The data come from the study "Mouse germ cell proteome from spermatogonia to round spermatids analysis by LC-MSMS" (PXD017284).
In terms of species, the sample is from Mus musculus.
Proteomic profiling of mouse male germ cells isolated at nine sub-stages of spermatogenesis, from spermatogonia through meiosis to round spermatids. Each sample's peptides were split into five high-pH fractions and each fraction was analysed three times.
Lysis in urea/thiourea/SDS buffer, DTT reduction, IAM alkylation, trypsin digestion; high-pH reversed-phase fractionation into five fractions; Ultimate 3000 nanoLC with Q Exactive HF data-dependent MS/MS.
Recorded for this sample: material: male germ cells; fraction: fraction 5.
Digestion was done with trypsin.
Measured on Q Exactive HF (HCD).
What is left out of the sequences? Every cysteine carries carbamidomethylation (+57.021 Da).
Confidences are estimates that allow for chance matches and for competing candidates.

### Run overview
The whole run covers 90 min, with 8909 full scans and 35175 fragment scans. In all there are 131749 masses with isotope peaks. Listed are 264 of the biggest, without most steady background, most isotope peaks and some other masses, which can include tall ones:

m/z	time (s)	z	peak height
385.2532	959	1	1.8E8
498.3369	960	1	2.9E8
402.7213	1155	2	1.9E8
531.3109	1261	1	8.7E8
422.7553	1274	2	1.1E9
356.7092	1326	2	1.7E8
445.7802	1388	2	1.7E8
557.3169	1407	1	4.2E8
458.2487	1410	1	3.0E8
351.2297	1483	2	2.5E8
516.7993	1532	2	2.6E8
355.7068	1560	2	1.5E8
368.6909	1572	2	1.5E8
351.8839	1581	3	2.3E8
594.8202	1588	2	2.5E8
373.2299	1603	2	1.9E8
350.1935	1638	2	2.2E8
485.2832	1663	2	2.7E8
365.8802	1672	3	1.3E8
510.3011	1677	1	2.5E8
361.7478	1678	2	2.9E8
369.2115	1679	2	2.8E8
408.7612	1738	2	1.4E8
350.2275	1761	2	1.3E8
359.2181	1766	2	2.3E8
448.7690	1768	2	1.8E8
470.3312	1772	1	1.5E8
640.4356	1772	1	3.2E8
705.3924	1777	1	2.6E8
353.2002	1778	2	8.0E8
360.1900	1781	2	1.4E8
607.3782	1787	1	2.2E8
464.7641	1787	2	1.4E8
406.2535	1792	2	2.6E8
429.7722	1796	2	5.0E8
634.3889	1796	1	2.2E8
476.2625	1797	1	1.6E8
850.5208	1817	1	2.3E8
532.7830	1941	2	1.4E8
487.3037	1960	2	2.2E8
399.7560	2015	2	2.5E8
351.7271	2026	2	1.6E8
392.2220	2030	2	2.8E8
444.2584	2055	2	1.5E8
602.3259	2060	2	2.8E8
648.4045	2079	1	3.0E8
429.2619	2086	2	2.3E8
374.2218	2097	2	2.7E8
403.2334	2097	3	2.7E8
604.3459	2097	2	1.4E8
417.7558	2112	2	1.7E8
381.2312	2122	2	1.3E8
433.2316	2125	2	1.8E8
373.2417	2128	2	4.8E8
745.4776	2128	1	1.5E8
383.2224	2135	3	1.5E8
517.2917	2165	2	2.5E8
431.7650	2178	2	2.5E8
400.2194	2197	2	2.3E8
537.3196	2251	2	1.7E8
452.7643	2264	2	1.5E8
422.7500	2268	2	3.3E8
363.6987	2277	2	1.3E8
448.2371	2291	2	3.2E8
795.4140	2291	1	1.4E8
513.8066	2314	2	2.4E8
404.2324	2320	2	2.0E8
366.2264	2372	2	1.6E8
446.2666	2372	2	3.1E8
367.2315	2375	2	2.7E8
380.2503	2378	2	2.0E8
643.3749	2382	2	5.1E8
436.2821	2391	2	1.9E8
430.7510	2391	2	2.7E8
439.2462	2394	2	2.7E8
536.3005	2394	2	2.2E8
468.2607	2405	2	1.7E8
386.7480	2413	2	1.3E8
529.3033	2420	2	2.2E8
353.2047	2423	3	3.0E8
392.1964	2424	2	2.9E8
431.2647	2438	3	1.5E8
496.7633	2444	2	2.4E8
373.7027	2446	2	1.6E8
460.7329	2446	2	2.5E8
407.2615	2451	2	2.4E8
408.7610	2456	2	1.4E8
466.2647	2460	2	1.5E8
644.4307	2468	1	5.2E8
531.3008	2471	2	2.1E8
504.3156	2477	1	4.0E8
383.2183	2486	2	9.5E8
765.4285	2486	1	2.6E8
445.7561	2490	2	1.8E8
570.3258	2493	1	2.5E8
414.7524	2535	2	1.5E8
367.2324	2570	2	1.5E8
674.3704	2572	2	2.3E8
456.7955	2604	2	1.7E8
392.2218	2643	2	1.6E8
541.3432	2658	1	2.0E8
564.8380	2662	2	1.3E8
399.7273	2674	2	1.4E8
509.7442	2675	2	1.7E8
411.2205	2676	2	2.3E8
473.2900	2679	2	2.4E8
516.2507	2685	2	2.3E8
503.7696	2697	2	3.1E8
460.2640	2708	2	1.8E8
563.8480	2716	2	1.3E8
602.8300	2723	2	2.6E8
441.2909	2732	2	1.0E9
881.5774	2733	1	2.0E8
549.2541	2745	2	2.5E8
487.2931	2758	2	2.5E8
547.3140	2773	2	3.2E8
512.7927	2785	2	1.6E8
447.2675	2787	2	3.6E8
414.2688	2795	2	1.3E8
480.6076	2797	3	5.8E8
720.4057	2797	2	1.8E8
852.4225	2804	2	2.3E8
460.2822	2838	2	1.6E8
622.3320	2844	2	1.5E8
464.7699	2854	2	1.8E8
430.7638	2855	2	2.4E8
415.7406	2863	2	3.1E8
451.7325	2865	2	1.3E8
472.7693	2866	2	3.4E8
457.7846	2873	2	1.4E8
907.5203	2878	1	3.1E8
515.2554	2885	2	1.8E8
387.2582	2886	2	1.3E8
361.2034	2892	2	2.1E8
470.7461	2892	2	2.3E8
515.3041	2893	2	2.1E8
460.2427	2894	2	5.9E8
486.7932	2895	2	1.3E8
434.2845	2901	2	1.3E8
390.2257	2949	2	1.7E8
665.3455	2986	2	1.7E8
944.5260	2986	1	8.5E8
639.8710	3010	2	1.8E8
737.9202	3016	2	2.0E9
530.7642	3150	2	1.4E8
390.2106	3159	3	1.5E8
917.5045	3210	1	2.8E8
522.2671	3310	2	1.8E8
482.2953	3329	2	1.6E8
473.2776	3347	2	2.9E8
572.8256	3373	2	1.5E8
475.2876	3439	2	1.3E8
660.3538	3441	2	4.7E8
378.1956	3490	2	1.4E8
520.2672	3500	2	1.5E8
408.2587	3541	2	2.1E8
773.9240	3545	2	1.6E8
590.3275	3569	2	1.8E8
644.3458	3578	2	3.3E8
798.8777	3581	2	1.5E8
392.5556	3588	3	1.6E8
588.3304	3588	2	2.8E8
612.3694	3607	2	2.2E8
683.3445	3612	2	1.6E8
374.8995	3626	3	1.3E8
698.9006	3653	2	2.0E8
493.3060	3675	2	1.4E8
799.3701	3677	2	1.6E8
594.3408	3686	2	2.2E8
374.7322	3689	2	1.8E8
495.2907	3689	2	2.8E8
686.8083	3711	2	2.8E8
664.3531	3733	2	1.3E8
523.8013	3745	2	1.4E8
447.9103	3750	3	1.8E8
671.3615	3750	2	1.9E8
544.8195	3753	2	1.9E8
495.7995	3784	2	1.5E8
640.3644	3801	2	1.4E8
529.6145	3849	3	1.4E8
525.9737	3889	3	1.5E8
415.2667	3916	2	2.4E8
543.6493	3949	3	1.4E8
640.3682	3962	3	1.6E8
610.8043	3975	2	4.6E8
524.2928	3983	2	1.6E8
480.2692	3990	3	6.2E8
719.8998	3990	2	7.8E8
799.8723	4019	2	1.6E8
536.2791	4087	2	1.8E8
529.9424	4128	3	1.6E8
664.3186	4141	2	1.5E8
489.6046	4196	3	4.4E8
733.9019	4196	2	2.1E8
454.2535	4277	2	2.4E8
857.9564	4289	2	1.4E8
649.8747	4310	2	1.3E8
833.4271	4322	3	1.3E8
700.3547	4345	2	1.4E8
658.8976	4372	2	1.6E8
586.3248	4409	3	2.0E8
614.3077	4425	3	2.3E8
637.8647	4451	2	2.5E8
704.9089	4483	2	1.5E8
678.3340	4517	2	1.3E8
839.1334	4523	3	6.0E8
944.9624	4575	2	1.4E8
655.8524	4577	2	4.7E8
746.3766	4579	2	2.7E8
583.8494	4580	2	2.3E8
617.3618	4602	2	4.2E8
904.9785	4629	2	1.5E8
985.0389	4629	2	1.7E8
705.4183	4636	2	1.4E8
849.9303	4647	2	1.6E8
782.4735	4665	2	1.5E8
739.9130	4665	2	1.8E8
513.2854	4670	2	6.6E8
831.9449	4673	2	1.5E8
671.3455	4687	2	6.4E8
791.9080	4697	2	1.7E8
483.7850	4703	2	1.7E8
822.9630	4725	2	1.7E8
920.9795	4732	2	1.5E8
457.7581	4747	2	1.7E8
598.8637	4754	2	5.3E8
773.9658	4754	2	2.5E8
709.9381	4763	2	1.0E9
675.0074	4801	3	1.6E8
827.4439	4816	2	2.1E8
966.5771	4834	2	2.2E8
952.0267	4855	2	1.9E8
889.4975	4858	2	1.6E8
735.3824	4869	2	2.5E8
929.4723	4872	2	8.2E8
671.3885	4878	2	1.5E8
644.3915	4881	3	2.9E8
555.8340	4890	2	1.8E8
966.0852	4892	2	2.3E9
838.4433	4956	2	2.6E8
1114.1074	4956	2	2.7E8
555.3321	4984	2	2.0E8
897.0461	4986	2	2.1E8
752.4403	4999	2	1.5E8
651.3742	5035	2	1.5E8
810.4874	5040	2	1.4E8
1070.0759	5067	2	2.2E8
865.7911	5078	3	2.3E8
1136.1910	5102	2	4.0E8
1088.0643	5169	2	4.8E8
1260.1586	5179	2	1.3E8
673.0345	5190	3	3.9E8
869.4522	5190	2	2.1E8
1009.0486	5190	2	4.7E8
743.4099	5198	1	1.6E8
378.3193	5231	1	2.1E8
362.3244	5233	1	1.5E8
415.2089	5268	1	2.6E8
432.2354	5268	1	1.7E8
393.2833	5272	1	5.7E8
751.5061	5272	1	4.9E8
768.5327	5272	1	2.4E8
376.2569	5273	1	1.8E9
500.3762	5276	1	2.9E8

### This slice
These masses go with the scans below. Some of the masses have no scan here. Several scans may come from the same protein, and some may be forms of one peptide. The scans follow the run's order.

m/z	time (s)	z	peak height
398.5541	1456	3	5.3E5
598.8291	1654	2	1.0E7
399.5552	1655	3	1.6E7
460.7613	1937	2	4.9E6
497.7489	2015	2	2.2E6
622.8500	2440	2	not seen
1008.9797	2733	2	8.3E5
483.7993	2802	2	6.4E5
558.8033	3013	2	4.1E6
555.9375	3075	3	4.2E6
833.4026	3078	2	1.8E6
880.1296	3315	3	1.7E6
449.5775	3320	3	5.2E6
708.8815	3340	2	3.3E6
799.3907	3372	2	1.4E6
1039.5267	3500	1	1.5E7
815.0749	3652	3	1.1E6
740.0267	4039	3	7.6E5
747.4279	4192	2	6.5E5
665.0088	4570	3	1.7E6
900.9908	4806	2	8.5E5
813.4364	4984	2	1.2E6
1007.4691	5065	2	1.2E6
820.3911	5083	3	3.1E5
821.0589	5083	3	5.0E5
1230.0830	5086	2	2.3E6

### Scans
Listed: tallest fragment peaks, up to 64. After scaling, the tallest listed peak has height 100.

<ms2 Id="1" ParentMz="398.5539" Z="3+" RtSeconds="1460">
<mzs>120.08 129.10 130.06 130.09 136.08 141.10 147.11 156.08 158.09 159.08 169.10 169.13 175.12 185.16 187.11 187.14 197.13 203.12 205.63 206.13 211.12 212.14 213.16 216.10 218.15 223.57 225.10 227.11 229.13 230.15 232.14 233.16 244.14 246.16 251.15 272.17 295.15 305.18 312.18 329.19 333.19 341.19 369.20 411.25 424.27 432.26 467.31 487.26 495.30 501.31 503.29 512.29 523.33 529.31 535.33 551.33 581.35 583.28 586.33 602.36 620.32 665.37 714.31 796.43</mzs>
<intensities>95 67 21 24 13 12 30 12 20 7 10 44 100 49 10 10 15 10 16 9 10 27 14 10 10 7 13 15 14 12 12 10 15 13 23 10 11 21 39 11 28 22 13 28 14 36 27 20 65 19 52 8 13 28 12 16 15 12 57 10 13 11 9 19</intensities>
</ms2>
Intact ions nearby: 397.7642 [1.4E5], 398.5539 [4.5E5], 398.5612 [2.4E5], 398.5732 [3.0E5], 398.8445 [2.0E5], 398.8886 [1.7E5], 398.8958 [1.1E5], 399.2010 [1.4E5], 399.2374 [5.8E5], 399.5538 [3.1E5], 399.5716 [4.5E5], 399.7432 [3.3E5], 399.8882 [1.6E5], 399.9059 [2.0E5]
Suggested sequence: FLHSQGLVHR
Confidence: 0.95
Peak identities: 120.08 = imm F | 158.09 = y1-NH3 | 175.12 = y1 | 206.13 = y3(2+) | 233.16 = a2 | 295.15 = y2-NH3 | 312.18 = y2 | 411.25 = y3 | 581.35 = y5 | 796.43 = y7

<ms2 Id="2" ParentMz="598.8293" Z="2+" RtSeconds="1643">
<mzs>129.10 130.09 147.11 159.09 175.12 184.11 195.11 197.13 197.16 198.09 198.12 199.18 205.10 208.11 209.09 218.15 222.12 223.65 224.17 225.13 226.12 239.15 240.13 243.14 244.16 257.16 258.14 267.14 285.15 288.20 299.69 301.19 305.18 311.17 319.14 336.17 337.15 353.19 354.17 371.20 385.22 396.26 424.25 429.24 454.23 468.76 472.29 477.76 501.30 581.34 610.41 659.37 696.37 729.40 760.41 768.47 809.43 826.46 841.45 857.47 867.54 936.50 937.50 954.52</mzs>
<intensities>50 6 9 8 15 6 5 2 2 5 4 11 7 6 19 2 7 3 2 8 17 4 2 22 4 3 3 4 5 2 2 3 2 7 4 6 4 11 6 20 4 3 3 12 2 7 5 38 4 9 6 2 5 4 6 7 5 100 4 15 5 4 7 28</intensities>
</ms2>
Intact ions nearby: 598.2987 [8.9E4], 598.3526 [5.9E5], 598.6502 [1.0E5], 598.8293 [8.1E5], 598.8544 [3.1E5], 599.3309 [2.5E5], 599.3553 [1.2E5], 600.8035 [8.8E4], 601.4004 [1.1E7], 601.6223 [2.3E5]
Suggested sequence: NKQPMPVNIR
Confidence: 0.99
Peak identities: 175.12 = y1 | 197.13 = int. PV | 225.13 = b2-H2O | 226.12 = b2-NH3 | 243.14 = b2 | 257.16 = int. KQ | 288.20 = y2 | 299.69 = y5(2+) | 311.17 = int. PVN | 353.19 = b3-H2O | 354.17 = b3-NH3 | 371.20 = b3 | 385.22 = y3-NH3 | 424.25 = int. PVNI | 477.76 = y8(2+) | 581.34 = y5-NH3 | 729.40 = y6 | 809.43 = y7-NH3 | 826.46 = y7 | 954.52 = y8
Apparently also in the isolation window: KLPPTASPVSAK, charge 2, m/z 598.35; its peaks: 147.11 = y1 | 218.15 = y2 | 305.18 = y3 | 501.30 = y5 | 659.37 = y7 | 760.41 = y8 | 857.47 = y9

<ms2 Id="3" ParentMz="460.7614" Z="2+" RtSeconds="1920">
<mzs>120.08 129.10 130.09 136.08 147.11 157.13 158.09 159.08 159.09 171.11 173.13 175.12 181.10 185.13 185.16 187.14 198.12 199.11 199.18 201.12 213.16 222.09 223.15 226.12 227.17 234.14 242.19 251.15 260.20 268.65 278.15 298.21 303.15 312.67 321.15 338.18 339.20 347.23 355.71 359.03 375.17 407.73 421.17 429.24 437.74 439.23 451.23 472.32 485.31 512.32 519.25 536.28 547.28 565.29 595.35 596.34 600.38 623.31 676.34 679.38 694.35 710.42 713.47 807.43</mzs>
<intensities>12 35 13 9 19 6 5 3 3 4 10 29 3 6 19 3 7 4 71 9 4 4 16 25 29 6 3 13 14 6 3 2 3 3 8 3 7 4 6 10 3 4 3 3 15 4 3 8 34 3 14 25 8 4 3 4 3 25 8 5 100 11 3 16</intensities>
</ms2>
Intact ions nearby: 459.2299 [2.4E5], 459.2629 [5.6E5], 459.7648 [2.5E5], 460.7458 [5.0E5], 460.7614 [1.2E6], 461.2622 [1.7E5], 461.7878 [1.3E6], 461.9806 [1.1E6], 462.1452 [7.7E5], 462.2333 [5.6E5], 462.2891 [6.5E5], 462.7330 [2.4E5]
Suggested sequence: LLASPTYR
Confidence: 0.99
Peak identities: 136.08 = imm Y | 157.13 = int. LA-CO | 158.09 = y1-NH3 | 159.08 = int. AS | 171.11 = int. PT-CO | 175.12 = y1 | 181.10 = int. PT-H2O | 185.13 = int. LA | 199.11 = int. PT | 199.18 = a2 | 227.17 = b2 | 268.65 = y4(2+) | 298.21 = b3 | 303.15 = y5-H2O(2+) | 321.15 = y2-NH3 | 338.18 = y2 | 439.23 = y3 | 519.25 = y4-NH3 | 536.28 = y4 | 623.31 = y5 | 676.34 = y6-H2O | 694.35 = y6 | 807.43 = y7

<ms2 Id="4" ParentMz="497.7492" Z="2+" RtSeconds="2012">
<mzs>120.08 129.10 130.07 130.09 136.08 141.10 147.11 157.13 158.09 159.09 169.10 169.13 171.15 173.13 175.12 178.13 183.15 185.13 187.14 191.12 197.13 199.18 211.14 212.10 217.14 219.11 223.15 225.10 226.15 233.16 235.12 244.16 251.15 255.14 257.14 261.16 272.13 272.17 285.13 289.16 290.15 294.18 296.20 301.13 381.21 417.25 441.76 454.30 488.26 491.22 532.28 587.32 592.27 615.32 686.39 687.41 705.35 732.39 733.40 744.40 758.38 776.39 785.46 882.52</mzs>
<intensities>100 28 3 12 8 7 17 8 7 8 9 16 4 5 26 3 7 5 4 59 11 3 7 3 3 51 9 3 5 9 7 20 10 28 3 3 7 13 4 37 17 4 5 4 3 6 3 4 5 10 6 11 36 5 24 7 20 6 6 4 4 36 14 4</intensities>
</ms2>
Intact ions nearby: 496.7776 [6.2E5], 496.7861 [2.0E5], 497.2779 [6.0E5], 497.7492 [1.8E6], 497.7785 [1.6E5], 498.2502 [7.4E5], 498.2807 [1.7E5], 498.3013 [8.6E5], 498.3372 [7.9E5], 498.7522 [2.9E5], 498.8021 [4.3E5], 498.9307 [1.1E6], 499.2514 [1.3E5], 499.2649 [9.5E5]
Suggested sequence: AFALTSDNR
Confidence: 0.99
Peak identities: 120.08 = imm F | 157.13 = int. AL-CO | 158.09 = y1-NH3 | 175.12 = y1 | 185.13 = int. AL | 191.12 = a2 | 219.11 = b2 | 272.13 = b3-H2O | 289.16 = y2 | 290.15 = b3 | 491.22 = y4 | 592.27 = y5 | 705.35 = y6 | 758.38 = y7-H2O | 776.39 = y7

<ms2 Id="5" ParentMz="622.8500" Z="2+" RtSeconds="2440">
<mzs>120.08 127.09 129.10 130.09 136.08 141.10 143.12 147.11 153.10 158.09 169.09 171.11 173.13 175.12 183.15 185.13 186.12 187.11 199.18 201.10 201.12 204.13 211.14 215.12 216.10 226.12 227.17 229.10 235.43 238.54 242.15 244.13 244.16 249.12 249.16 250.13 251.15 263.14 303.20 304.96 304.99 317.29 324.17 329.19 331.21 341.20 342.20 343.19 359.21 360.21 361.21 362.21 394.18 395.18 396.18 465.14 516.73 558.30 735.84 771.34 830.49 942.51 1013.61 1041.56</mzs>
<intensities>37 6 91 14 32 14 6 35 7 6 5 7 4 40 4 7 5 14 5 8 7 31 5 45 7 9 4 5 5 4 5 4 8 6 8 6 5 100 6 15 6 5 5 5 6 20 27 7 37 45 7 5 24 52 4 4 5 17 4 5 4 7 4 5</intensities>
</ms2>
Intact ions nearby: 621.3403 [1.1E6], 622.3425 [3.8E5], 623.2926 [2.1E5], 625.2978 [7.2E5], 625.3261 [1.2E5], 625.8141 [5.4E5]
Suggested sequence: KGGPGPTLSFVGK
Confidence: 0.55
Runners-up: something unlisted, 0.45
Peak identities: 120.08 = imm F | 129.10 = y1-H2O | 130.09 = y1-NH3 | 147.11 = y1 | 169.09 = b2-NH3 | 186.12 = b2 | 187.11 = y2-NH3 | 204.13 = y2 | 226.12 = b3-NH3 | 303.20 = y3 | 830.49 = y8-H2O | 942.51 = b10 | 1041.56 = b11

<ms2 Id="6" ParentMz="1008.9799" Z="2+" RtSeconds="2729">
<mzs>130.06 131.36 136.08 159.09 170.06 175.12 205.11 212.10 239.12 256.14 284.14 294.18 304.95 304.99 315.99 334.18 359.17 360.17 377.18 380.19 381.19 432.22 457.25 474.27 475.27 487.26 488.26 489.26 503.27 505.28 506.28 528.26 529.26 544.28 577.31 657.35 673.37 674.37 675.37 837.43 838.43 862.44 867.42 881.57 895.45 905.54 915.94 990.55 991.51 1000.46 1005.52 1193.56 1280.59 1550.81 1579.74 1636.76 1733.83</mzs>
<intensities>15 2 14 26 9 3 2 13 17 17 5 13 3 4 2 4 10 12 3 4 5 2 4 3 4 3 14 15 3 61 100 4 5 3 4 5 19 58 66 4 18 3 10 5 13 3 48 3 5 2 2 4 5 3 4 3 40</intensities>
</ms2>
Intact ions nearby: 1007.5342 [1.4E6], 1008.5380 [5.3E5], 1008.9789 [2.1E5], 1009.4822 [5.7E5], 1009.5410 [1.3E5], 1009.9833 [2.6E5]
Suggested sequence: WPPGPTTSSTSSSLSSPGQR
Confidence: 0.90
Peak identities: 159.09 = imm W | 175.12 = y1 | 256.14 = a2 | 284.14 = b2 | 381.19 = b3 | 457.25 = y4 | 544.28 = y5 | 867.42 = y18(2+) | 915.94 = y19(2+) | 1000.46 = precursor-NH3(2+) | 1193.56 = y12 | 1280.59 = y13 | 1579.74 = y16 | 1636.76 = y17 | 1733.83 = y18

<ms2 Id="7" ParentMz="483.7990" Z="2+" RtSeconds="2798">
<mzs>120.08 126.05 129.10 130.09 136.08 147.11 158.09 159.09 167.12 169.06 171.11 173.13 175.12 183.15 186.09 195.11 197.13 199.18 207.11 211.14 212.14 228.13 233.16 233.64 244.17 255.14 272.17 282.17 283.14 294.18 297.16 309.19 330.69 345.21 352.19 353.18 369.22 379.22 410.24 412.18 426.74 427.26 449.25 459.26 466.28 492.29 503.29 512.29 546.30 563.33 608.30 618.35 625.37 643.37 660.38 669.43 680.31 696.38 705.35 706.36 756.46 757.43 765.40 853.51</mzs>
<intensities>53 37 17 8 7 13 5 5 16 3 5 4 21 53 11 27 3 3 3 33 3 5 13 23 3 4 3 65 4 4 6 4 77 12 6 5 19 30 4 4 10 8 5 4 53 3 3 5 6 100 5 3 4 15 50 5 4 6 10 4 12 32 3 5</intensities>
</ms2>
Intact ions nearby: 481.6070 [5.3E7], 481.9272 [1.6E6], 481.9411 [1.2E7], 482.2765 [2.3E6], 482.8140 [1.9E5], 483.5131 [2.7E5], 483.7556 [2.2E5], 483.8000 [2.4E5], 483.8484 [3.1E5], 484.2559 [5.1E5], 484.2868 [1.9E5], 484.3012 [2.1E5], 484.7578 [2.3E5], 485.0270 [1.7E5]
Suggested sequence: LPLALNPTK
Confidence: 0.99
Peak identities: 129.10 = y1-H2O | 130.09 = y1-NH3 | 147.11 = y1 | 183.15 = a2 | 211.14 = b2 | 345.21 = y3 | 427.26 = y8(2+) | 459.26 = y4 | 643.37 = y6 | 756.46 = y7 | 853.51 = y8

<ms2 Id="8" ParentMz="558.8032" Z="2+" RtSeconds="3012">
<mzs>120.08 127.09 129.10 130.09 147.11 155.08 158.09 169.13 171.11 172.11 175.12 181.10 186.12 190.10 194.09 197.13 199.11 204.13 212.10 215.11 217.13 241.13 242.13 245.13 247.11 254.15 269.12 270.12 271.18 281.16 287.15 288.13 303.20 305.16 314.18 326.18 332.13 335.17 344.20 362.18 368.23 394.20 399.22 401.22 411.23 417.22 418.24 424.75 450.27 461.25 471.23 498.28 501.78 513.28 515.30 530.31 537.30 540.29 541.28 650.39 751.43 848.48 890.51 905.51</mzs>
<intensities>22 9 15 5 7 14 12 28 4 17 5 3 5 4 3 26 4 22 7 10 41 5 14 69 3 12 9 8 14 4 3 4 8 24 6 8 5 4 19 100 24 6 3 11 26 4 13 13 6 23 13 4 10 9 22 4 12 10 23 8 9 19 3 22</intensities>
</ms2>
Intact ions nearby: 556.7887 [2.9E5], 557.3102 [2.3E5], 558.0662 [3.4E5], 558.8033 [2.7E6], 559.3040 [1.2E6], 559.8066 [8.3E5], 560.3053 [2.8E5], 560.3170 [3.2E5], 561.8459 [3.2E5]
Suggested sequence: GGPGPTLSFVGK
Confidence: 0.99
Peak identities: 120.08 = imm F | 129.10 = y1-H2O | 130.09 = y1-NH3 | 147.11 = y1 | 186.12 = y2-H2O | 194.09 = b3-H2O | 204.13 = y2 | 212.10 = b3 | 241.13 = a4 | 269.12 = b4 | 303.20 = y3 | 424.75 = y8(2+) | 450.27 = y4 | 501.78 = y10(2+) | 537.30 = y5 | 650.39 = y6 | 751.43 = y7 | 848.48 = y8 | 905.51 = y9

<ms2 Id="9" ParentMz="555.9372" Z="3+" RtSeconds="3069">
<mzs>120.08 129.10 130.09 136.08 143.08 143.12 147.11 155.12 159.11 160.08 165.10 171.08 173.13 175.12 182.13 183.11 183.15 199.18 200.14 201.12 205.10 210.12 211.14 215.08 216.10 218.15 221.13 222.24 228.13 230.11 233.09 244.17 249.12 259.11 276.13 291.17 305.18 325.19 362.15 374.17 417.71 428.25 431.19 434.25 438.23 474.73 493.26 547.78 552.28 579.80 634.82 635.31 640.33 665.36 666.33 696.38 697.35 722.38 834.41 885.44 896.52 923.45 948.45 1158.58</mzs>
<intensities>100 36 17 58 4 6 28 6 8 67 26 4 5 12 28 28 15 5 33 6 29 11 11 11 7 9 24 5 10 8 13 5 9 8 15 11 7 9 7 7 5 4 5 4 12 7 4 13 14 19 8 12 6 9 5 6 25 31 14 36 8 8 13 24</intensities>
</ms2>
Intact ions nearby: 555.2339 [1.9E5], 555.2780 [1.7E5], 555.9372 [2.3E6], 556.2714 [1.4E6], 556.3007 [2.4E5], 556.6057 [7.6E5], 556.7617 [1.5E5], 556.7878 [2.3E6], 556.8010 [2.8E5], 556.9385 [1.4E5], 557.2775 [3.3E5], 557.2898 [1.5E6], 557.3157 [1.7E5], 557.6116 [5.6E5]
Suggested sequence: MTFQPLNHGFSTSAK
Confidence: 0.99
Peak identities: 120.08 = imm F | 129.10 = y1-H2O | 130.09 = y1-NH3 | 147.11 = y1 | 200.14 = y2-H2O | 201.12 = y2-NH3 | 205.10 = a2 | 215.08 = b2-H2O | 218.15 = y2 | 233.09 = b2 | 305.18 = y3 | 325.19 = int. PLN | 362.15 = b3-H2O | 417.71 = y8(2+) | 474.73 = y9(2+) | 493.26 = y5 | 579.80 = y11(2+) | 634.82 = y12-H2O(2+) | 635.31 = y12-NH3(2+) | 640.33 = y6 | 666.33 = int. PLNHGF | 697.35 = y7 | 834.41 = y8 | 948.45 = y9 | 1158.58 = y11
Apparently also in the isolation window: QVYGLNFGSK, charge 2, m/z 556.79; its peaks: 228.13 = b2 | 291.17 = y3 | 438.23 = y4 | 552.28 = y5 | 665.36 = y6 | 722.38 = y7 | 885.44 = y8

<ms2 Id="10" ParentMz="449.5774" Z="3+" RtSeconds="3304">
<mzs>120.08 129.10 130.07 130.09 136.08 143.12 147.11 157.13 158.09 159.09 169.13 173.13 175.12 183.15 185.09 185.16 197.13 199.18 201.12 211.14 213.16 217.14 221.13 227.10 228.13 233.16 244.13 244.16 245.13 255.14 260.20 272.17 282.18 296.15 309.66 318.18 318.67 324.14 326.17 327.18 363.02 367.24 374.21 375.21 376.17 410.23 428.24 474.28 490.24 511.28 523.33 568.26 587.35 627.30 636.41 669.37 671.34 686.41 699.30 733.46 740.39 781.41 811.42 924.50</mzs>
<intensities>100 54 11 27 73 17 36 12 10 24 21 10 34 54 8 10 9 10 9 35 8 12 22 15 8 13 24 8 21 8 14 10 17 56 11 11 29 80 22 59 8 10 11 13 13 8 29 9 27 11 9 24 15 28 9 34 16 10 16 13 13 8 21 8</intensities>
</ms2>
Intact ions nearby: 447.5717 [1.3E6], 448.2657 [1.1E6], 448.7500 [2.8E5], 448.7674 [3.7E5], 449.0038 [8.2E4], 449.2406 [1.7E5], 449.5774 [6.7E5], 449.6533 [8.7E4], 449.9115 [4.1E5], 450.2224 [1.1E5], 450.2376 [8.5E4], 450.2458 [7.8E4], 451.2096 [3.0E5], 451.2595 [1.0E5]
Suggested sequence: PLDPLALHSMPR
Confidence: 0.99
Peak identities: 158.09 = y1-NH3 | 175.12 = y1 | 183.15 = a2 | 211.14 = b2 | 255.14 = y2-NH3 | 272.17 = y2 | 282.18 = int. PLA | 326.17 = b3 | 490.24 = y4 | 511.28 = y9(2+) | 627.30 = y5 | 740.39 = y6 | 811.42 = y7 | 924.50 = y8

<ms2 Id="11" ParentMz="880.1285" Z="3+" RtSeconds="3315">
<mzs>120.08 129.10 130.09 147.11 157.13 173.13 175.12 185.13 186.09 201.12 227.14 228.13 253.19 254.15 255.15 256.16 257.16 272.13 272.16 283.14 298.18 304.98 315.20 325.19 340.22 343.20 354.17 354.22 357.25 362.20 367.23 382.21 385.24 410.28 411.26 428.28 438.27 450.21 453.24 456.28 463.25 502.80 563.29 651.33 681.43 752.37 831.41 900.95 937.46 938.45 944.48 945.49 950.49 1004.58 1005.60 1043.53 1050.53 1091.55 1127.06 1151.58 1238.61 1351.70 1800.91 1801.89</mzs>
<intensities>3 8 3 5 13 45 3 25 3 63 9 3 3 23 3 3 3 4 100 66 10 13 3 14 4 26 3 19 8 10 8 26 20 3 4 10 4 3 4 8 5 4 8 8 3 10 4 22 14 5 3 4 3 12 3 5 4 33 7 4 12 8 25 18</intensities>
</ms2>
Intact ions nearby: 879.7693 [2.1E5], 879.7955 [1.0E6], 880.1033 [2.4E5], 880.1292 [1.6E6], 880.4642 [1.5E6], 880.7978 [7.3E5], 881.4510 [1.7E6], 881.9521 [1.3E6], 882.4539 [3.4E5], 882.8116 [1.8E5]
Suggested sequence: SLALAPGQVPTGGHLSTLGQTSTTSQK via the M+1 peak
Confidence: 0.99
Peak identities: 129.10 = y1-H2O | 130.09 = y1-NH3 | 147.11 = y1 | 157.13 = int. LA-CO | 173.13 = a2 | 185.13 = int. LA | 186.09 = int. GQ | 201.12 = b2 | 228.13 = int. QV | 254.15 = b3-H2O | 256.16 = int. ALA | 257.16 = y2-H2O | 272.16 = b3 | 283.14 = int. PGQ | 298.18 = int. VPT | 325.19 = int. QVP | 357.25 = a4 | 362.20 = y3 | 367.23 = b4-H2O | 382.21 = int. PGQV | 385.24 = b4 | 428.28 = a5 | 438.27 = b5-H2O | 450.21 = int. PTGGH | 456.28 = b5 | 463.25 = y4 | 563.29 = int. PTGGHL | 651.33 = y6 | 752.37 = y7 | 900.95 = y18(2+) | 937.46 = y9 | 950.49 = y19(2+) | 1050.53 = y10 | 1091.55 = y22(2+) | 1127.06 = y23(2+) | 1151.58 = y11 | 1238.61 = y12 | 1351.70 = y13 | 1800.91 = y18

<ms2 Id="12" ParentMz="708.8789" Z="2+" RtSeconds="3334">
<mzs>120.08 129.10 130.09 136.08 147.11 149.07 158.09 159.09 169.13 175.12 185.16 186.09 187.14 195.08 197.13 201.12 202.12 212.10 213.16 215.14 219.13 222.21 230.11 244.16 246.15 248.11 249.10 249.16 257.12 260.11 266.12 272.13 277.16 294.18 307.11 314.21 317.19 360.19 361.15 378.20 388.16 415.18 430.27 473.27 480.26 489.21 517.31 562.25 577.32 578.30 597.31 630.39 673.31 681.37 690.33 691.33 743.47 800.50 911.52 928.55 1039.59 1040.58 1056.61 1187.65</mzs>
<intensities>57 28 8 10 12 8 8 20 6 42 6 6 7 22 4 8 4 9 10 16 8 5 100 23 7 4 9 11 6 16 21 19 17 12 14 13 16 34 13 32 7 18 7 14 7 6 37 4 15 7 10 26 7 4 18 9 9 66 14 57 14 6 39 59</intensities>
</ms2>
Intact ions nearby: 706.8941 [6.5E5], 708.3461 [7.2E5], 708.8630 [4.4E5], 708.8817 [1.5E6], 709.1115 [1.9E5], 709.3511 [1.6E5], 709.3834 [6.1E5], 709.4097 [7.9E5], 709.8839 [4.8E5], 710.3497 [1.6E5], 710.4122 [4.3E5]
Suggested sequence: TQMQQGLISIAAR
Confidence: 0.99
Peak identities: 158.09 = y1-NH3 | 175.12 = y1 | 186.09 = int. QG | 201.12 = int. IS | 202.12 = a2 | 212.10 = b2-H2O | 230.11 = b2 | 246.15 = y2 | 257.12 = int. QQ | 260.11 = int. QM | 314.21 = int. LIS | 317.19 = y3 | 361.15 = b3 | 388.16 = int. QMQ | 430.27 = y4 | 489.21 = b4 | 517.31 = y5 | 630.39 = y6 | 743.47 = y7 | 800.50 = y8 | 911.52 = y9-NH3 | 928.55 = y9 | 1039.59 = y10-NH3 | 1056.61 = y10 | 1187.65 = y11

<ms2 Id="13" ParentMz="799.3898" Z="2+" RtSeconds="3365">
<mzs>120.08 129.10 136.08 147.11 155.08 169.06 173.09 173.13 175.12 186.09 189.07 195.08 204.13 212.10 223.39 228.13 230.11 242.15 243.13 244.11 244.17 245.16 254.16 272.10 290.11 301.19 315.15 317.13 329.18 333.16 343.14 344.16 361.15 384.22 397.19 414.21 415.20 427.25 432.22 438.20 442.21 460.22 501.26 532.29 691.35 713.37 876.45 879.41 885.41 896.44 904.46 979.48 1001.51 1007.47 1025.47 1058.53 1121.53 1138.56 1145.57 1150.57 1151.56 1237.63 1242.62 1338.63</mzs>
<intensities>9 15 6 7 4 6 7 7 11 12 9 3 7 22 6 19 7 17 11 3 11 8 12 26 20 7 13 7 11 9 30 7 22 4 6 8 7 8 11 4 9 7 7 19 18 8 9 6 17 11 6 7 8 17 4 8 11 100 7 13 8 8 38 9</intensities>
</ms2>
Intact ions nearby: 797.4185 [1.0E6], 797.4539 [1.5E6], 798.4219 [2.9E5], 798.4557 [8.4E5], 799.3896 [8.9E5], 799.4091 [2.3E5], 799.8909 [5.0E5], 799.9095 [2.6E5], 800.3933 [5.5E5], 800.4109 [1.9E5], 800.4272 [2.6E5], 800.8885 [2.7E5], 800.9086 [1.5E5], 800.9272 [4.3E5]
Suggested sequence: MGTAVPRPPQDMGQL
Confidence: 0.99
Peak identities: 189.07 = b2 | 212.10 = int. GTA-H2O | 230.11 = int. GTA | 242.15 = y2-H2O | 243.13 = y2-NH3 | 272.10 = b3-H2O | 290.11 = b3 | 317.13 = int. MGQ | 329.18 = int. GTAV | 333.16 = a4 | 343.14 = b4-H2O | 361.15 = b4 | 432.22 = a5 | 438.20 = int. PPQD | 442.21 = b5-H2O | 460.22 = b5 | 691.35 = int. PRPPQD | 713.37 = b7 | 885.41 = y8 | 1121.53 = y10-NH3 | 1138.56 = y10 | 1150.57 = b11 | 1237.63 = y11 | 1338.63 = b13

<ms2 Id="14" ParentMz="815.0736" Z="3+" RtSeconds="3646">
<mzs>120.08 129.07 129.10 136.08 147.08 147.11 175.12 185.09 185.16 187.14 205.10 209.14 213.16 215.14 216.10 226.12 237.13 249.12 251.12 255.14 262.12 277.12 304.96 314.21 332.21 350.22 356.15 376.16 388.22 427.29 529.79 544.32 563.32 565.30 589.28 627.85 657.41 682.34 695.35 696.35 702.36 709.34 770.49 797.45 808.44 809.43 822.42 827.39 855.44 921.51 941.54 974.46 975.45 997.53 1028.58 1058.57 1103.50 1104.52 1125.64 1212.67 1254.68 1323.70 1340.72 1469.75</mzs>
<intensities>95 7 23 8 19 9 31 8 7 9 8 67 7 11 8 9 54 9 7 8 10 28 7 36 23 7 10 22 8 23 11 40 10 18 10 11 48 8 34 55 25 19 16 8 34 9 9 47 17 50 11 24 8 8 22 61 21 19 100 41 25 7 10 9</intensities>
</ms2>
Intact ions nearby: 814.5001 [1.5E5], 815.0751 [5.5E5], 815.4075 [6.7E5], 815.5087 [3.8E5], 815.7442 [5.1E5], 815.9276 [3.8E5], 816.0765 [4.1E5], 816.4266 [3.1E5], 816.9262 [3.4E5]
Suggested sequence: HVLSQMMFEQSPSGNILGSRPK
Confidence: 0.99
Peak identities: 120.08 = imm F | 129.10 = y1-H2O | 147.11 = y1 | 185.09 = int. SP | 185.16 = int. VL-CO | 209.14 = a2 | 213.16 = int. VL | 216.10 = int. SQ | 237.13 = b2 | 249.12 = int. FE-CO | 277.12 = int. FE | 332.21 = b3-H2O | 350.22 = b3 | 356.15 = int. PSGN | 544.32 = y5 | 563.32 = y11(2+) | 565.30 = b5 | 657.41 = y6 | 696.35 = b6 | 770.49 = y7 | 827.39 = b7 | 941.54 = y9 | 974.46 = b8 | 1028.58 = y10 | 1103.50 = b9 | 1125.64 = y11 | 1212.67 = y12 | 1323.70 = y13-NH3 | 1340.72 = y13 | 1469.75 = y14

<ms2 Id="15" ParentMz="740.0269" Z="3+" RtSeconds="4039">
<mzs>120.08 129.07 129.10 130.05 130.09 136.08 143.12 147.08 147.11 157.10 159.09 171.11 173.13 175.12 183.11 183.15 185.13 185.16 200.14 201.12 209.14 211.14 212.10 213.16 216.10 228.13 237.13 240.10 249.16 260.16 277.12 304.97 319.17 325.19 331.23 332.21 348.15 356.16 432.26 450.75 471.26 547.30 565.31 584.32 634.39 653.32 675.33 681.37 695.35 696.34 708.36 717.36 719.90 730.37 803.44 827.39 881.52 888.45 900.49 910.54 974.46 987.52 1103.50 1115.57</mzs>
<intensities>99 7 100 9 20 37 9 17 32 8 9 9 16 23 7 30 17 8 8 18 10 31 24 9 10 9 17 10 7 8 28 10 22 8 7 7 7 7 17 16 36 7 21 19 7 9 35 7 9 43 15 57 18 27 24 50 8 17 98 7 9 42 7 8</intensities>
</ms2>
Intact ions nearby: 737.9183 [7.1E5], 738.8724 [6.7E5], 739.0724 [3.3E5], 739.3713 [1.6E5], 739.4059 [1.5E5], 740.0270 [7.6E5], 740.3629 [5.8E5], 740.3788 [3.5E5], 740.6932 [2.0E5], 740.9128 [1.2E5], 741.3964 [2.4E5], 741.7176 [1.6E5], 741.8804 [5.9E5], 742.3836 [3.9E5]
Compared with scan 14, the neutral mass is about 225.14 Da lighter. The peaks in common include that scan's b2, b5, b6, b7, b8 and b9. Moved by the same mass, divided by the ion's charge: that scan's y5 to 319.17 (y3 here), y6 to 432.26 (y4 here), y10 to 803.44 (y8 here), y11 to 900.49 (y9 here), y11(2+) to 450.75 (y9(2+) here).
Suggested sequence: HVLSQMMFEQSPSGNILGSR
Confidence: 0.99
Peak identities: 120.08 = imm F | 175.12 = y1 | 209.14 = a2 | 237.13 = b2 | 319.17 = y3 | 332.21 = b3-H2O | 356.16 = int. PSGN | 432.26 = y4 | 450.75 = y9(2+) | 547.30 = b5-H2O | 565.31 = b5 | 696.34 = b6 | 803.44 = y8 | 827.39 = b7 | 900.49 = y9 | 974.46 = b8 | 987.52 = y10 | 1103.50 = b9 | 1115.57 = y11

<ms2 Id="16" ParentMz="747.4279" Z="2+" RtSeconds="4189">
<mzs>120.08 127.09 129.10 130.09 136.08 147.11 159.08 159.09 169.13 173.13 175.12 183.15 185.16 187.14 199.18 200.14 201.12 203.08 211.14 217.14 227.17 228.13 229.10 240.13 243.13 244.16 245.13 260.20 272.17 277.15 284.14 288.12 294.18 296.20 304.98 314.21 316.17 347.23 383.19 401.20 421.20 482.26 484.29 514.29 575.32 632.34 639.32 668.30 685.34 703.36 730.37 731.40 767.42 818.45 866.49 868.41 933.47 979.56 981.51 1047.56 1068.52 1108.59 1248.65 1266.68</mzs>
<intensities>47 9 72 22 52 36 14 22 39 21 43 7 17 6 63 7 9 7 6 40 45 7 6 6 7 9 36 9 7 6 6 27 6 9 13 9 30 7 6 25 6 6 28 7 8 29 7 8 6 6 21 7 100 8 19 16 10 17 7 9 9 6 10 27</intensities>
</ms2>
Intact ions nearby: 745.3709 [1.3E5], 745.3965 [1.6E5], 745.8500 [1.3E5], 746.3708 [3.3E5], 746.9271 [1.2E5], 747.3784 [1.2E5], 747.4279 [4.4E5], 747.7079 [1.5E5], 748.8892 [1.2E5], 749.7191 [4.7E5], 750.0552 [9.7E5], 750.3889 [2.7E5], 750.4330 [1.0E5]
Suggested sequence: ILSAELVPWHSLK via the M+1 peak
Confidence: 0.99
Peak identities: 129.10 = y1-H2O | 130.09 = y1-NH3 | 147.11 = y1 | 159.09 = imm W | 199.18 = a2 | 227.17 = b2 | 260.20 = y2 | 288.12 = int. SAE | 296.20 = b3-H2O | 314.21 = b3 | 347.23 = y3 | 401.20 = int. LSAE | 421.20 = int. PWH | 484.29 = y4 | 514.29 = b5 | 767.42 = y6 | 866.49 = y7 | 979.56 = y8 | 1108.59 = y9 | 1266.68 = y11

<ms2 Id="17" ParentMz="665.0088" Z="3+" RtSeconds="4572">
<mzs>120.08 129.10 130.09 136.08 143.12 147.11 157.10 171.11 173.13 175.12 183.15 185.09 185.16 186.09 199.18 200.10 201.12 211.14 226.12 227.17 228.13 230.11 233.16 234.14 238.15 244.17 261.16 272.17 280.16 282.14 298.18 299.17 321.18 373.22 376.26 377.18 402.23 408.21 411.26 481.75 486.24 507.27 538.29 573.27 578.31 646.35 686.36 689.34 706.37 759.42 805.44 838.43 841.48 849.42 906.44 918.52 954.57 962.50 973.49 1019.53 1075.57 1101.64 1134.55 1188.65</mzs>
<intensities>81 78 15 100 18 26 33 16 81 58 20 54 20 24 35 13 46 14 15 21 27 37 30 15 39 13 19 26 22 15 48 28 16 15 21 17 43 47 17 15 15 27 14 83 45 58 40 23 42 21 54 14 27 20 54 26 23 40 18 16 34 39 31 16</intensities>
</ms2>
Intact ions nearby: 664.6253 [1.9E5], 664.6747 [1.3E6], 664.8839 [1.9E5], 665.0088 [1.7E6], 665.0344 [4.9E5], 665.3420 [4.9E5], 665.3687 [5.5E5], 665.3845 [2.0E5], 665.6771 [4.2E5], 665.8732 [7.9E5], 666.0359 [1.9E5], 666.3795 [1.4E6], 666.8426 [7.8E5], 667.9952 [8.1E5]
Suggested sequence: SPLYGQLVDLGYLSSSHR via the M+1 peak
Confidence: 0.99
Peak identities: 136.08 = imm Y | 157.10 = a2 | 175.12 = y1 | 185.09 = b2 | 280.16 = b3-H2O | 298.18 = b3 | 299.17 = int. GQL | 486.24 = y4 | 573.27 = y5 | 686.36 = y6 | 849.42 = y7 | 906.44 = y8 | 973.49 = b9 | 1019.53 = y9 | 1134.55 = y10

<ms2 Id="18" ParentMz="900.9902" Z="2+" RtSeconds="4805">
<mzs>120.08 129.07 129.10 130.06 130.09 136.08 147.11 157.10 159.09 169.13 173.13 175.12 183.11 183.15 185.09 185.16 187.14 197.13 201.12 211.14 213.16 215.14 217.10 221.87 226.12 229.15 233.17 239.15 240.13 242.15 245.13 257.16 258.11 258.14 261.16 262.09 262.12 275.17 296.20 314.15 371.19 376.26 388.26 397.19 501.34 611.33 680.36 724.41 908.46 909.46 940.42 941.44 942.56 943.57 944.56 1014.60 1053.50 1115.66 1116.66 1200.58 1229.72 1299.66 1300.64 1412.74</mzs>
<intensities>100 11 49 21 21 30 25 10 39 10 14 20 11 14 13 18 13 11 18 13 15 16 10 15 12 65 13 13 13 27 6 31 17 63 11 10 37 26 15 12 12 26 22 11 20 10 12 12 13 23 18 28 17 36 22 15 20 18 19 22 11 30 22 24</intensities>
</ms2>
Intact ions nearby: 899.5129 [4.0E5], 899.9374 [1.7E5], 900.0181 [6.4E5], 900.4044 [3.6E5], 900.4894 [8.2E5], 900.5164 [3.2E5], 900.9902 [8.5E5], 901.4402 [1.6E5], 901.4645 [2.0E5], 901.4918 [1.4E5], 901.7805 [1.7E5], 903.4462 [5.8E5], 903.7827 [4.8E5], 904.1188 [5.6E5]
Suggested sequence: FNADQLNHLFVLIQK via the M+1 peak
Confidence: 0.99
Peak identities: 120.08 = imm F | 129.10 = y1-H2O | 130.09 = y1-NH3 | 147.11 = y1 | 257.16 = y2-H2O | 258.14 = y2-NH3 | 262.12 = b2 | 275.17 = y2 | 388.26 = y3 | 501.34 = y4 | 940.42 = b8 | 1053.50 = b9 | 1200.58 = b10 | 1299.66 = b11 | 1412.74 = b12

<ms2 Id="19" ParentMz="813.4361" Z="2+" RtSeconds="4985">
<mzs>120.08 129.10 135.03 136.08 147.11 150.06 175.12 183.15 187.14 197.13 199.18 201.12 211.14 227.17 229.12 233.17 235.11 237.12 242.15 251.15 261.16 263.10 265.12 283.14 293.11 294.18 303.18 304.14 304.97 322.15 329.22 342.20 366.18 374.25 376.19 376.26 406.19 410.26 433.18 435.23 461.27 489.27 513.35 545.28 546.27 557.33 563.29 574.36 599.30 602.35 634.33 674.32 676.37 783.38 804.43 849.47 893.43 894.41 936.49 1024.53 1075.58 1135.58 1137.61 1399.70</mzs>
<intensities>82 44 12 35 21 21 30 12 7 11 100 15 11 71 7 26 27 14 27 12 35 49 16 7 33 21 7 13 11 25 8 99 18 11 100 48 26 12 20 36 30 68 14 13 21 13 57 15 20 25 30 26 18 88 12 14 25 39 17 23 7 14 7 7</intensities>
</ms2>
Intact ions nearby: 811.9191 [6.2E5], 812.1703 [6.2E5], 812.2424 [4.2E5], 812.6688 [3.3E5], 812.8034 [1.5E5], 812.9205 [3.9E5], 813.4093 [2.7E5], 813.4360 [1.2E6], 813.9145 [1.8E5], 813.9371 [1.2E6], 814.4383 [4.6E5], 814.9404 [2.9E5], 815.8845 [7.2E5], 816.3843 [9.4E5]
Suggested sequence: LLDFLLQPSHLQAM
Confidence: 0.99
Peak identities: 120.08 = imm F | 150.06 = y1 | 199.18 = a2 | 201.12 = int. LD-CO | 227.17 = b2 | 229.12 = int. LD | 233.17 = int. FL-CO | 235.11 = int. DF-CO | 242.15 = int. LQ | 251.15 = int. HL | 261.16 = int. FL | 263.10 = int. DF | 304.14 = int. PSH-H2O | 322.15 = int. PSH | 342.20 = b3 | 374.25 = int. FLL | 376.19 = int. LDF | 435.23 = int. PSHL | 461.27 = a4 | 489.27 = b4 | 563.29 = int. PSHLQ | 574.36 = a5 | 599.30 = y5 | 602.35 = b5 | 634.33 = y11-NH3(2+) | 783.38 = y7 | 804.43 = precursor-H2O(2+) | 893.43 = y8-H2O | 894.41 = y8-NH3 | 1024.53 = y9 | 1137.61 = y10 | 1399.70 = y12

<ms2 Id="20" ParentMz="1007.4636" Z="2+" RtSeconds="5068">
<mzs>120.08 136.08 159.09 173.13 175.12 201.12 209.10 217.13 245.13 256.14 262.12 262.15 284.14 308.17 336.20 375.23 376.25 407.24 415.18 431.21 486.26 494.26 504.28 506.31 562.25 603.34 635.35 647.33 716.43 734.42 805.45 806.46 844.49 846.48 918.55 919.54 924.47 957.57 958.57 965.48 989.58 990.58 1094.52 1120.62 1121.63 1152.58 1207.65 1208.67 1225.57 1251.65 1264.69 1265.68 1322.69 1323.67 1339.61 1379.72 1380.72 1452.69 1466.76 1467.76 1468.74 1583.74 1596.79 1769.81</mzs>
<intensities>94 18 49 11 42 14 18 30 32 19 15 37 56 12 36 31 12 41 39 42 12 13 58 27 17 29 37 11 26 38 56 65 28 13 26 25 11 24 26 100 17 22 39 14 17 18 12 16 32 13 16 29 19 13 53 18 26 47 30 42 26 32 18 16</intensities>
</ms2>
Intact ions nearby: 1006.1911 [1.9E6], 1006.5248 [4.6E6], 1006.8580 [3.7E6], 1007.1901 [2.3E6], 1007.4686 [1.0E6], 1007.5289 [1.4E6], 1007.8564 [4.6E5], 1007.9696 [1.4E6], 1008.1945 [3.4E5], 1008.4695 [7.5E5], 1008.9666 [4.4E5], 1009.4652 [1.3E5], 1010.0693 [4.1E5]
Suggested sequence: FPWMLNMEPYTVAGMAR
Confidence: 0.99
Peak identities: 120.08 = imm F | 136.08 = imm Y | 159.09 = imm W | 175.12 = y1 | 217.13 = a2 | 245.13 = b2 | 415.18 = int. PWM | 431.21 = b3 | 562.25 = b4 | 965.48 = y9 | 1094.52 = y10 | 1225.57 = y11 | 1339.61 = y12 | 1452.69 = y13 | 1583.74 = y14 | 1769.81 = y15

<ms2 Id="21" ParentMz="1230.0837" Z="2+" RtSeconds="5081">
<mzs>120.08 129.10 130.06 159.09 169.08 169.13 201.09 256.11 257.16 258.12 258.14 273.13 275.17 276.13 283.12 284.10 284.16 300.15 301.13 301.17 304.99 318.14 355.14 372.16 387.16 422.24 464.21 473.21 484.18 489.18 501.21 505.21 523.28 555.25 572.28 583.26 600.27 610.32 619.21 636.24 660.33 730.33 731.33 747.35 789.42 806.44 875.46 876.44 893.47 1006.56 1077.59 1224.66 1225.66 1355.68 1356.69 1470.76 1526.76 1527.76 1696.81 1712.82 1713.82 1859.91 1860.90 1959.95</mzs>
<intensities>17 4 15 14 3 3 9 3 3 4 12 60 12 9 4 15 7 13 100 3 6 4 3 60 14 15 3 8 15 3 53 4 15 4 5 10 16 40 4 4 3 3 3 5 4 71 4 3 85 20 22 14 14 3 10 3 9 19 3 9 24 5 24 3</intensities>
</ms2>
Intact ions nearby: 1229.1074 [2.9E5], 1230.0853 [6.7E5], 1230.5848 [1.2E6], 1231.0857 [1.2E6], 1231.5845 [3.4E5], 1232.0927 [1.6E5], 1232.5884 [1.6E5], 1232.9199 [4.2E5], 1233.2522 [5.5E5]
Suggested sequence: NWAEVFGEGNMFAISPVSTFQK
Confidence: 0.99
Peak identities: 120.08 = imm F | 129.10 = y1-H2O | 159.09 = imm W | 201.09 = int. AE | 257.16 = y2-H2O | 258.14 = y2-NH3 | 273.13 = a2 | 275.17 = y2 | 276.13 = int. FQ | 283.12 = b2-H2O | 284.10 = b2-NH3 | 284.16 = int. SPV | 300.15 = int. AEV | 301.13 = b2 | 355.14 = b3-NH3 | 372.16 = b3 | 387.16 = int. WAE | 422.24 = y3 | 464.21 = int. STFQ | 473.21 = a4 | 484.18 = b4-NH3 | 501.21 = b4 | 523.28 = y4 | 572.28 = a5 | 600.27 = b5 | 610.32 = y5 | 730.33 = b6-NH3 | 747.35 = b6 | 806.44 = y7 | 875.46 = y8-H2O | 876.44 = y8-NH3 | 893.47 = y8 | 1006.56 = y9 | 1077.59 = y10 | 1224.66 = y11 | 1225.66 = y11 M+1 | 1526.76 = y14 | 1712.82 = y16

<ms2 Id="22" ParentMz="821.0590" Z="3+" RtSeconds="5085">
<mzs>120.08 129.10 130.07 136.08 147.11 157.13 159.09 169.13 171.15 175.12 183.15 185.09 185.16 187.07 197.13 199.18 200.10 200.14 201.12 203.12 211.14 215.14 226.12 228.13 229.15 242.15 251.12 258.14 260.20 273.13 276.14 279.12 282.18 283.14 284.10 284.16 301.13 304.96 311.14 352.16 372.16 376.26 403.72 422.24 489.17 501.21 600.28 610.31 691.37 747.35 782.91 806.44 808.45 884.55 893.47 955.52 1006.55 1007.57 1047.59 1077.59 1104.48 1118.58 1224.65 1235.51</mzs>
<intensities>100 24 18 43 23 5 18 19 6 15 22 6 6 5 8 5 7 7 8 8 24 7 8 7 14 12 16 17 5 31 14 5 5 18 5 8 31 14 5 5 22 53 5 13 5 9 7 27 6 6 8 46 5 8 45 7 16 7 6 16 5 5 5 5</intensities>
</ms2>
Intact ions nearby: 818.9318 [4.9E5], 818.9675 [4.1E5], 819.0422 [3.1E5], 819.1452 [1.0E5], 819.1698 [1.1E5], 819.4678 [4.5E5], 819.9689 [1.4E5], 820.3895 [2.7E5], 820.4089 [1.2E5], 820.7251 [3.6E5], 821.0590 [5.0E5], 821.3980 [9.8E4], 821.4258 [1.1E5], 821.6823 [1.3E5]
Suggested sequence: NWAEVFGEGNMFAISPVSTFQK via the M+2 peak
Confidence: 0.99
Peak identities: 120.08 = imm F | 129.10 = y1-H2O | 147.11 = y1 | 159.09 = imm W | 169.13 = int. PV-CO | 185.09 = int. SP | 187.07 = int. GE | 197.13 = int. PV | 201.12 = int. IS | 251.12 = int. MF-CO | 258.14 = y2-NH3 | 273.13 = a2 | 279.12 = int. MF | 284.10 = b2-NH3 | 284.16 = int. SPV | 301.13 = b2 | 372.16 = b3 | 403.72 = y7(2+) | 422.24 = y3 | 501.21 = b4 | 600.28 = b5 | 610.31 = y5 | 691.37 = y6-H2O | 747.35 = b6 | 806.44 = y7 | 893.47 = y8 | 1006.55 = y9 | 1077.59 = y10 | 1104.48 = b10 | 1224.65 = y11 | 1235.51 = b11

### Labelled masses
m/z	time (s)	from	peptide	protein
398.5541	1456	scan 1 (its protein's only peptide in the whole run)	FLHSQGLVHR	Dstyk (rests on one peptide)
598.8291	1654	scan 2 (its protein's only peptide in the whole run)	NKQPMPVNIR	Chtop (rests on one peptide)
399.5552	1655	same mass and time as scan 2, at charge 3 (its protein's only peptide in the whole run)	NKQPMPVNIR	Chtop (rests on one peptide)
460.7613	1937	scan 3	LLASPTYR	Slx9
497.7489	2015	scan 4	AFALTSDNR	Cip2a
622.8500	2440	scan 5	KGGPGPTLSFVGK (uncertain)	Trir, if the peptide is right
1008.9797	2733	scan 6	WPPGPTTSSTSSSLSSPGQR	Plcb3
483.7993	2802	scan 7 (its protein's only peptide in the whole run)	LPLALNPTK	Ccdc15 (rests on one peptide)
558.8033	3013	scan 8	GGPGPTLSFVGK	Trir
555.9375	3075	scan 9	MTFQPLNHGFSTSAK	Cip2a
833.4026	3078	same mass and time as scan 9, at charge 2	MTFQPLNHGFSTSAK	Cip2a
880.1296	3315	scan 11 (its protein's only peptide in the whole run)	SLALAPGQVPTGGHLSTLGQTSTTSQK via the M+1 peak	Snapc4 (rests on one peptide)
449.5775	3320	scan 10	PLDPLALHSMPR	Pias4
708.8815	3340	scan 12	TQMQQGLISIAAR	Ralgapa1
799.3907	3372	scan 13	MGTAVPRPPQDMGQL	Sf3b2
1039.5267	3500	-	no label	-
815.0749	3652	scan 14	HVLSQMMFEQSPSGNILGSRPK	Cip2a
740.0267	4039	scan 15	HVLSQMMFEQSPSGNILGSR	Cip2a
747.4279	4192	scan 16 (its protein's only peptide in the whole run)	ILSAELVPWHSLK via the M+1 peak	Cep70 (rests on one peptide)
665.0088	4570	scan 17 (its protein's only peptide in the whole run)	SPLYGQLVDLGYLSSSHR via the M+1 peak	Dstyk (rests on one peptide)
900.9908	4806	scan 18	FNADQLNHLFVLIQK via the M+1 peak	Usp24
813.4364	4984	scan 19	LLDFLLQPSHLQAM	Ppp6r1
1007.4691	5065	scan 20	FPWMLNMEPYTVAGMAR	Usp24
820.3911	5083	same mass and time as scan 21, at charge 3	NWAEVFGEGNMFAISPVSTFQK	Usp24
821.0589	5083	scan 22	NWAEVFGEGNMFAISPVSTFQK via the M+2 peak	Usp24
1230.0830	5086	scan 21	NWAEVFGEGNMFAISPVSTFQK	Usp24

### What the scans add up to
- Scans 1 and 17: 2 peptides of Dual serine/threonine and tyrosine protein kinase (Dstyk, Q6XUX1). These scans cover residues 299-316 and 765-774 of its 927 residues.
- Scans 4, 9, 14 and 15: 4 peptides of Protein CIP2A (Cip2a, Q8BWY9). These scans cover residues 316-337, 515-523 and 569-583 of its 907 residues.
- Scans 18, 20, 21 and 22: 3 peptides of Ubiquitin carboxyl-terminal hydrolase 24 (Usp24, B1AY13). These scans cover residues 251-272, 501-515 and 1903-1919 of its 2617 residues.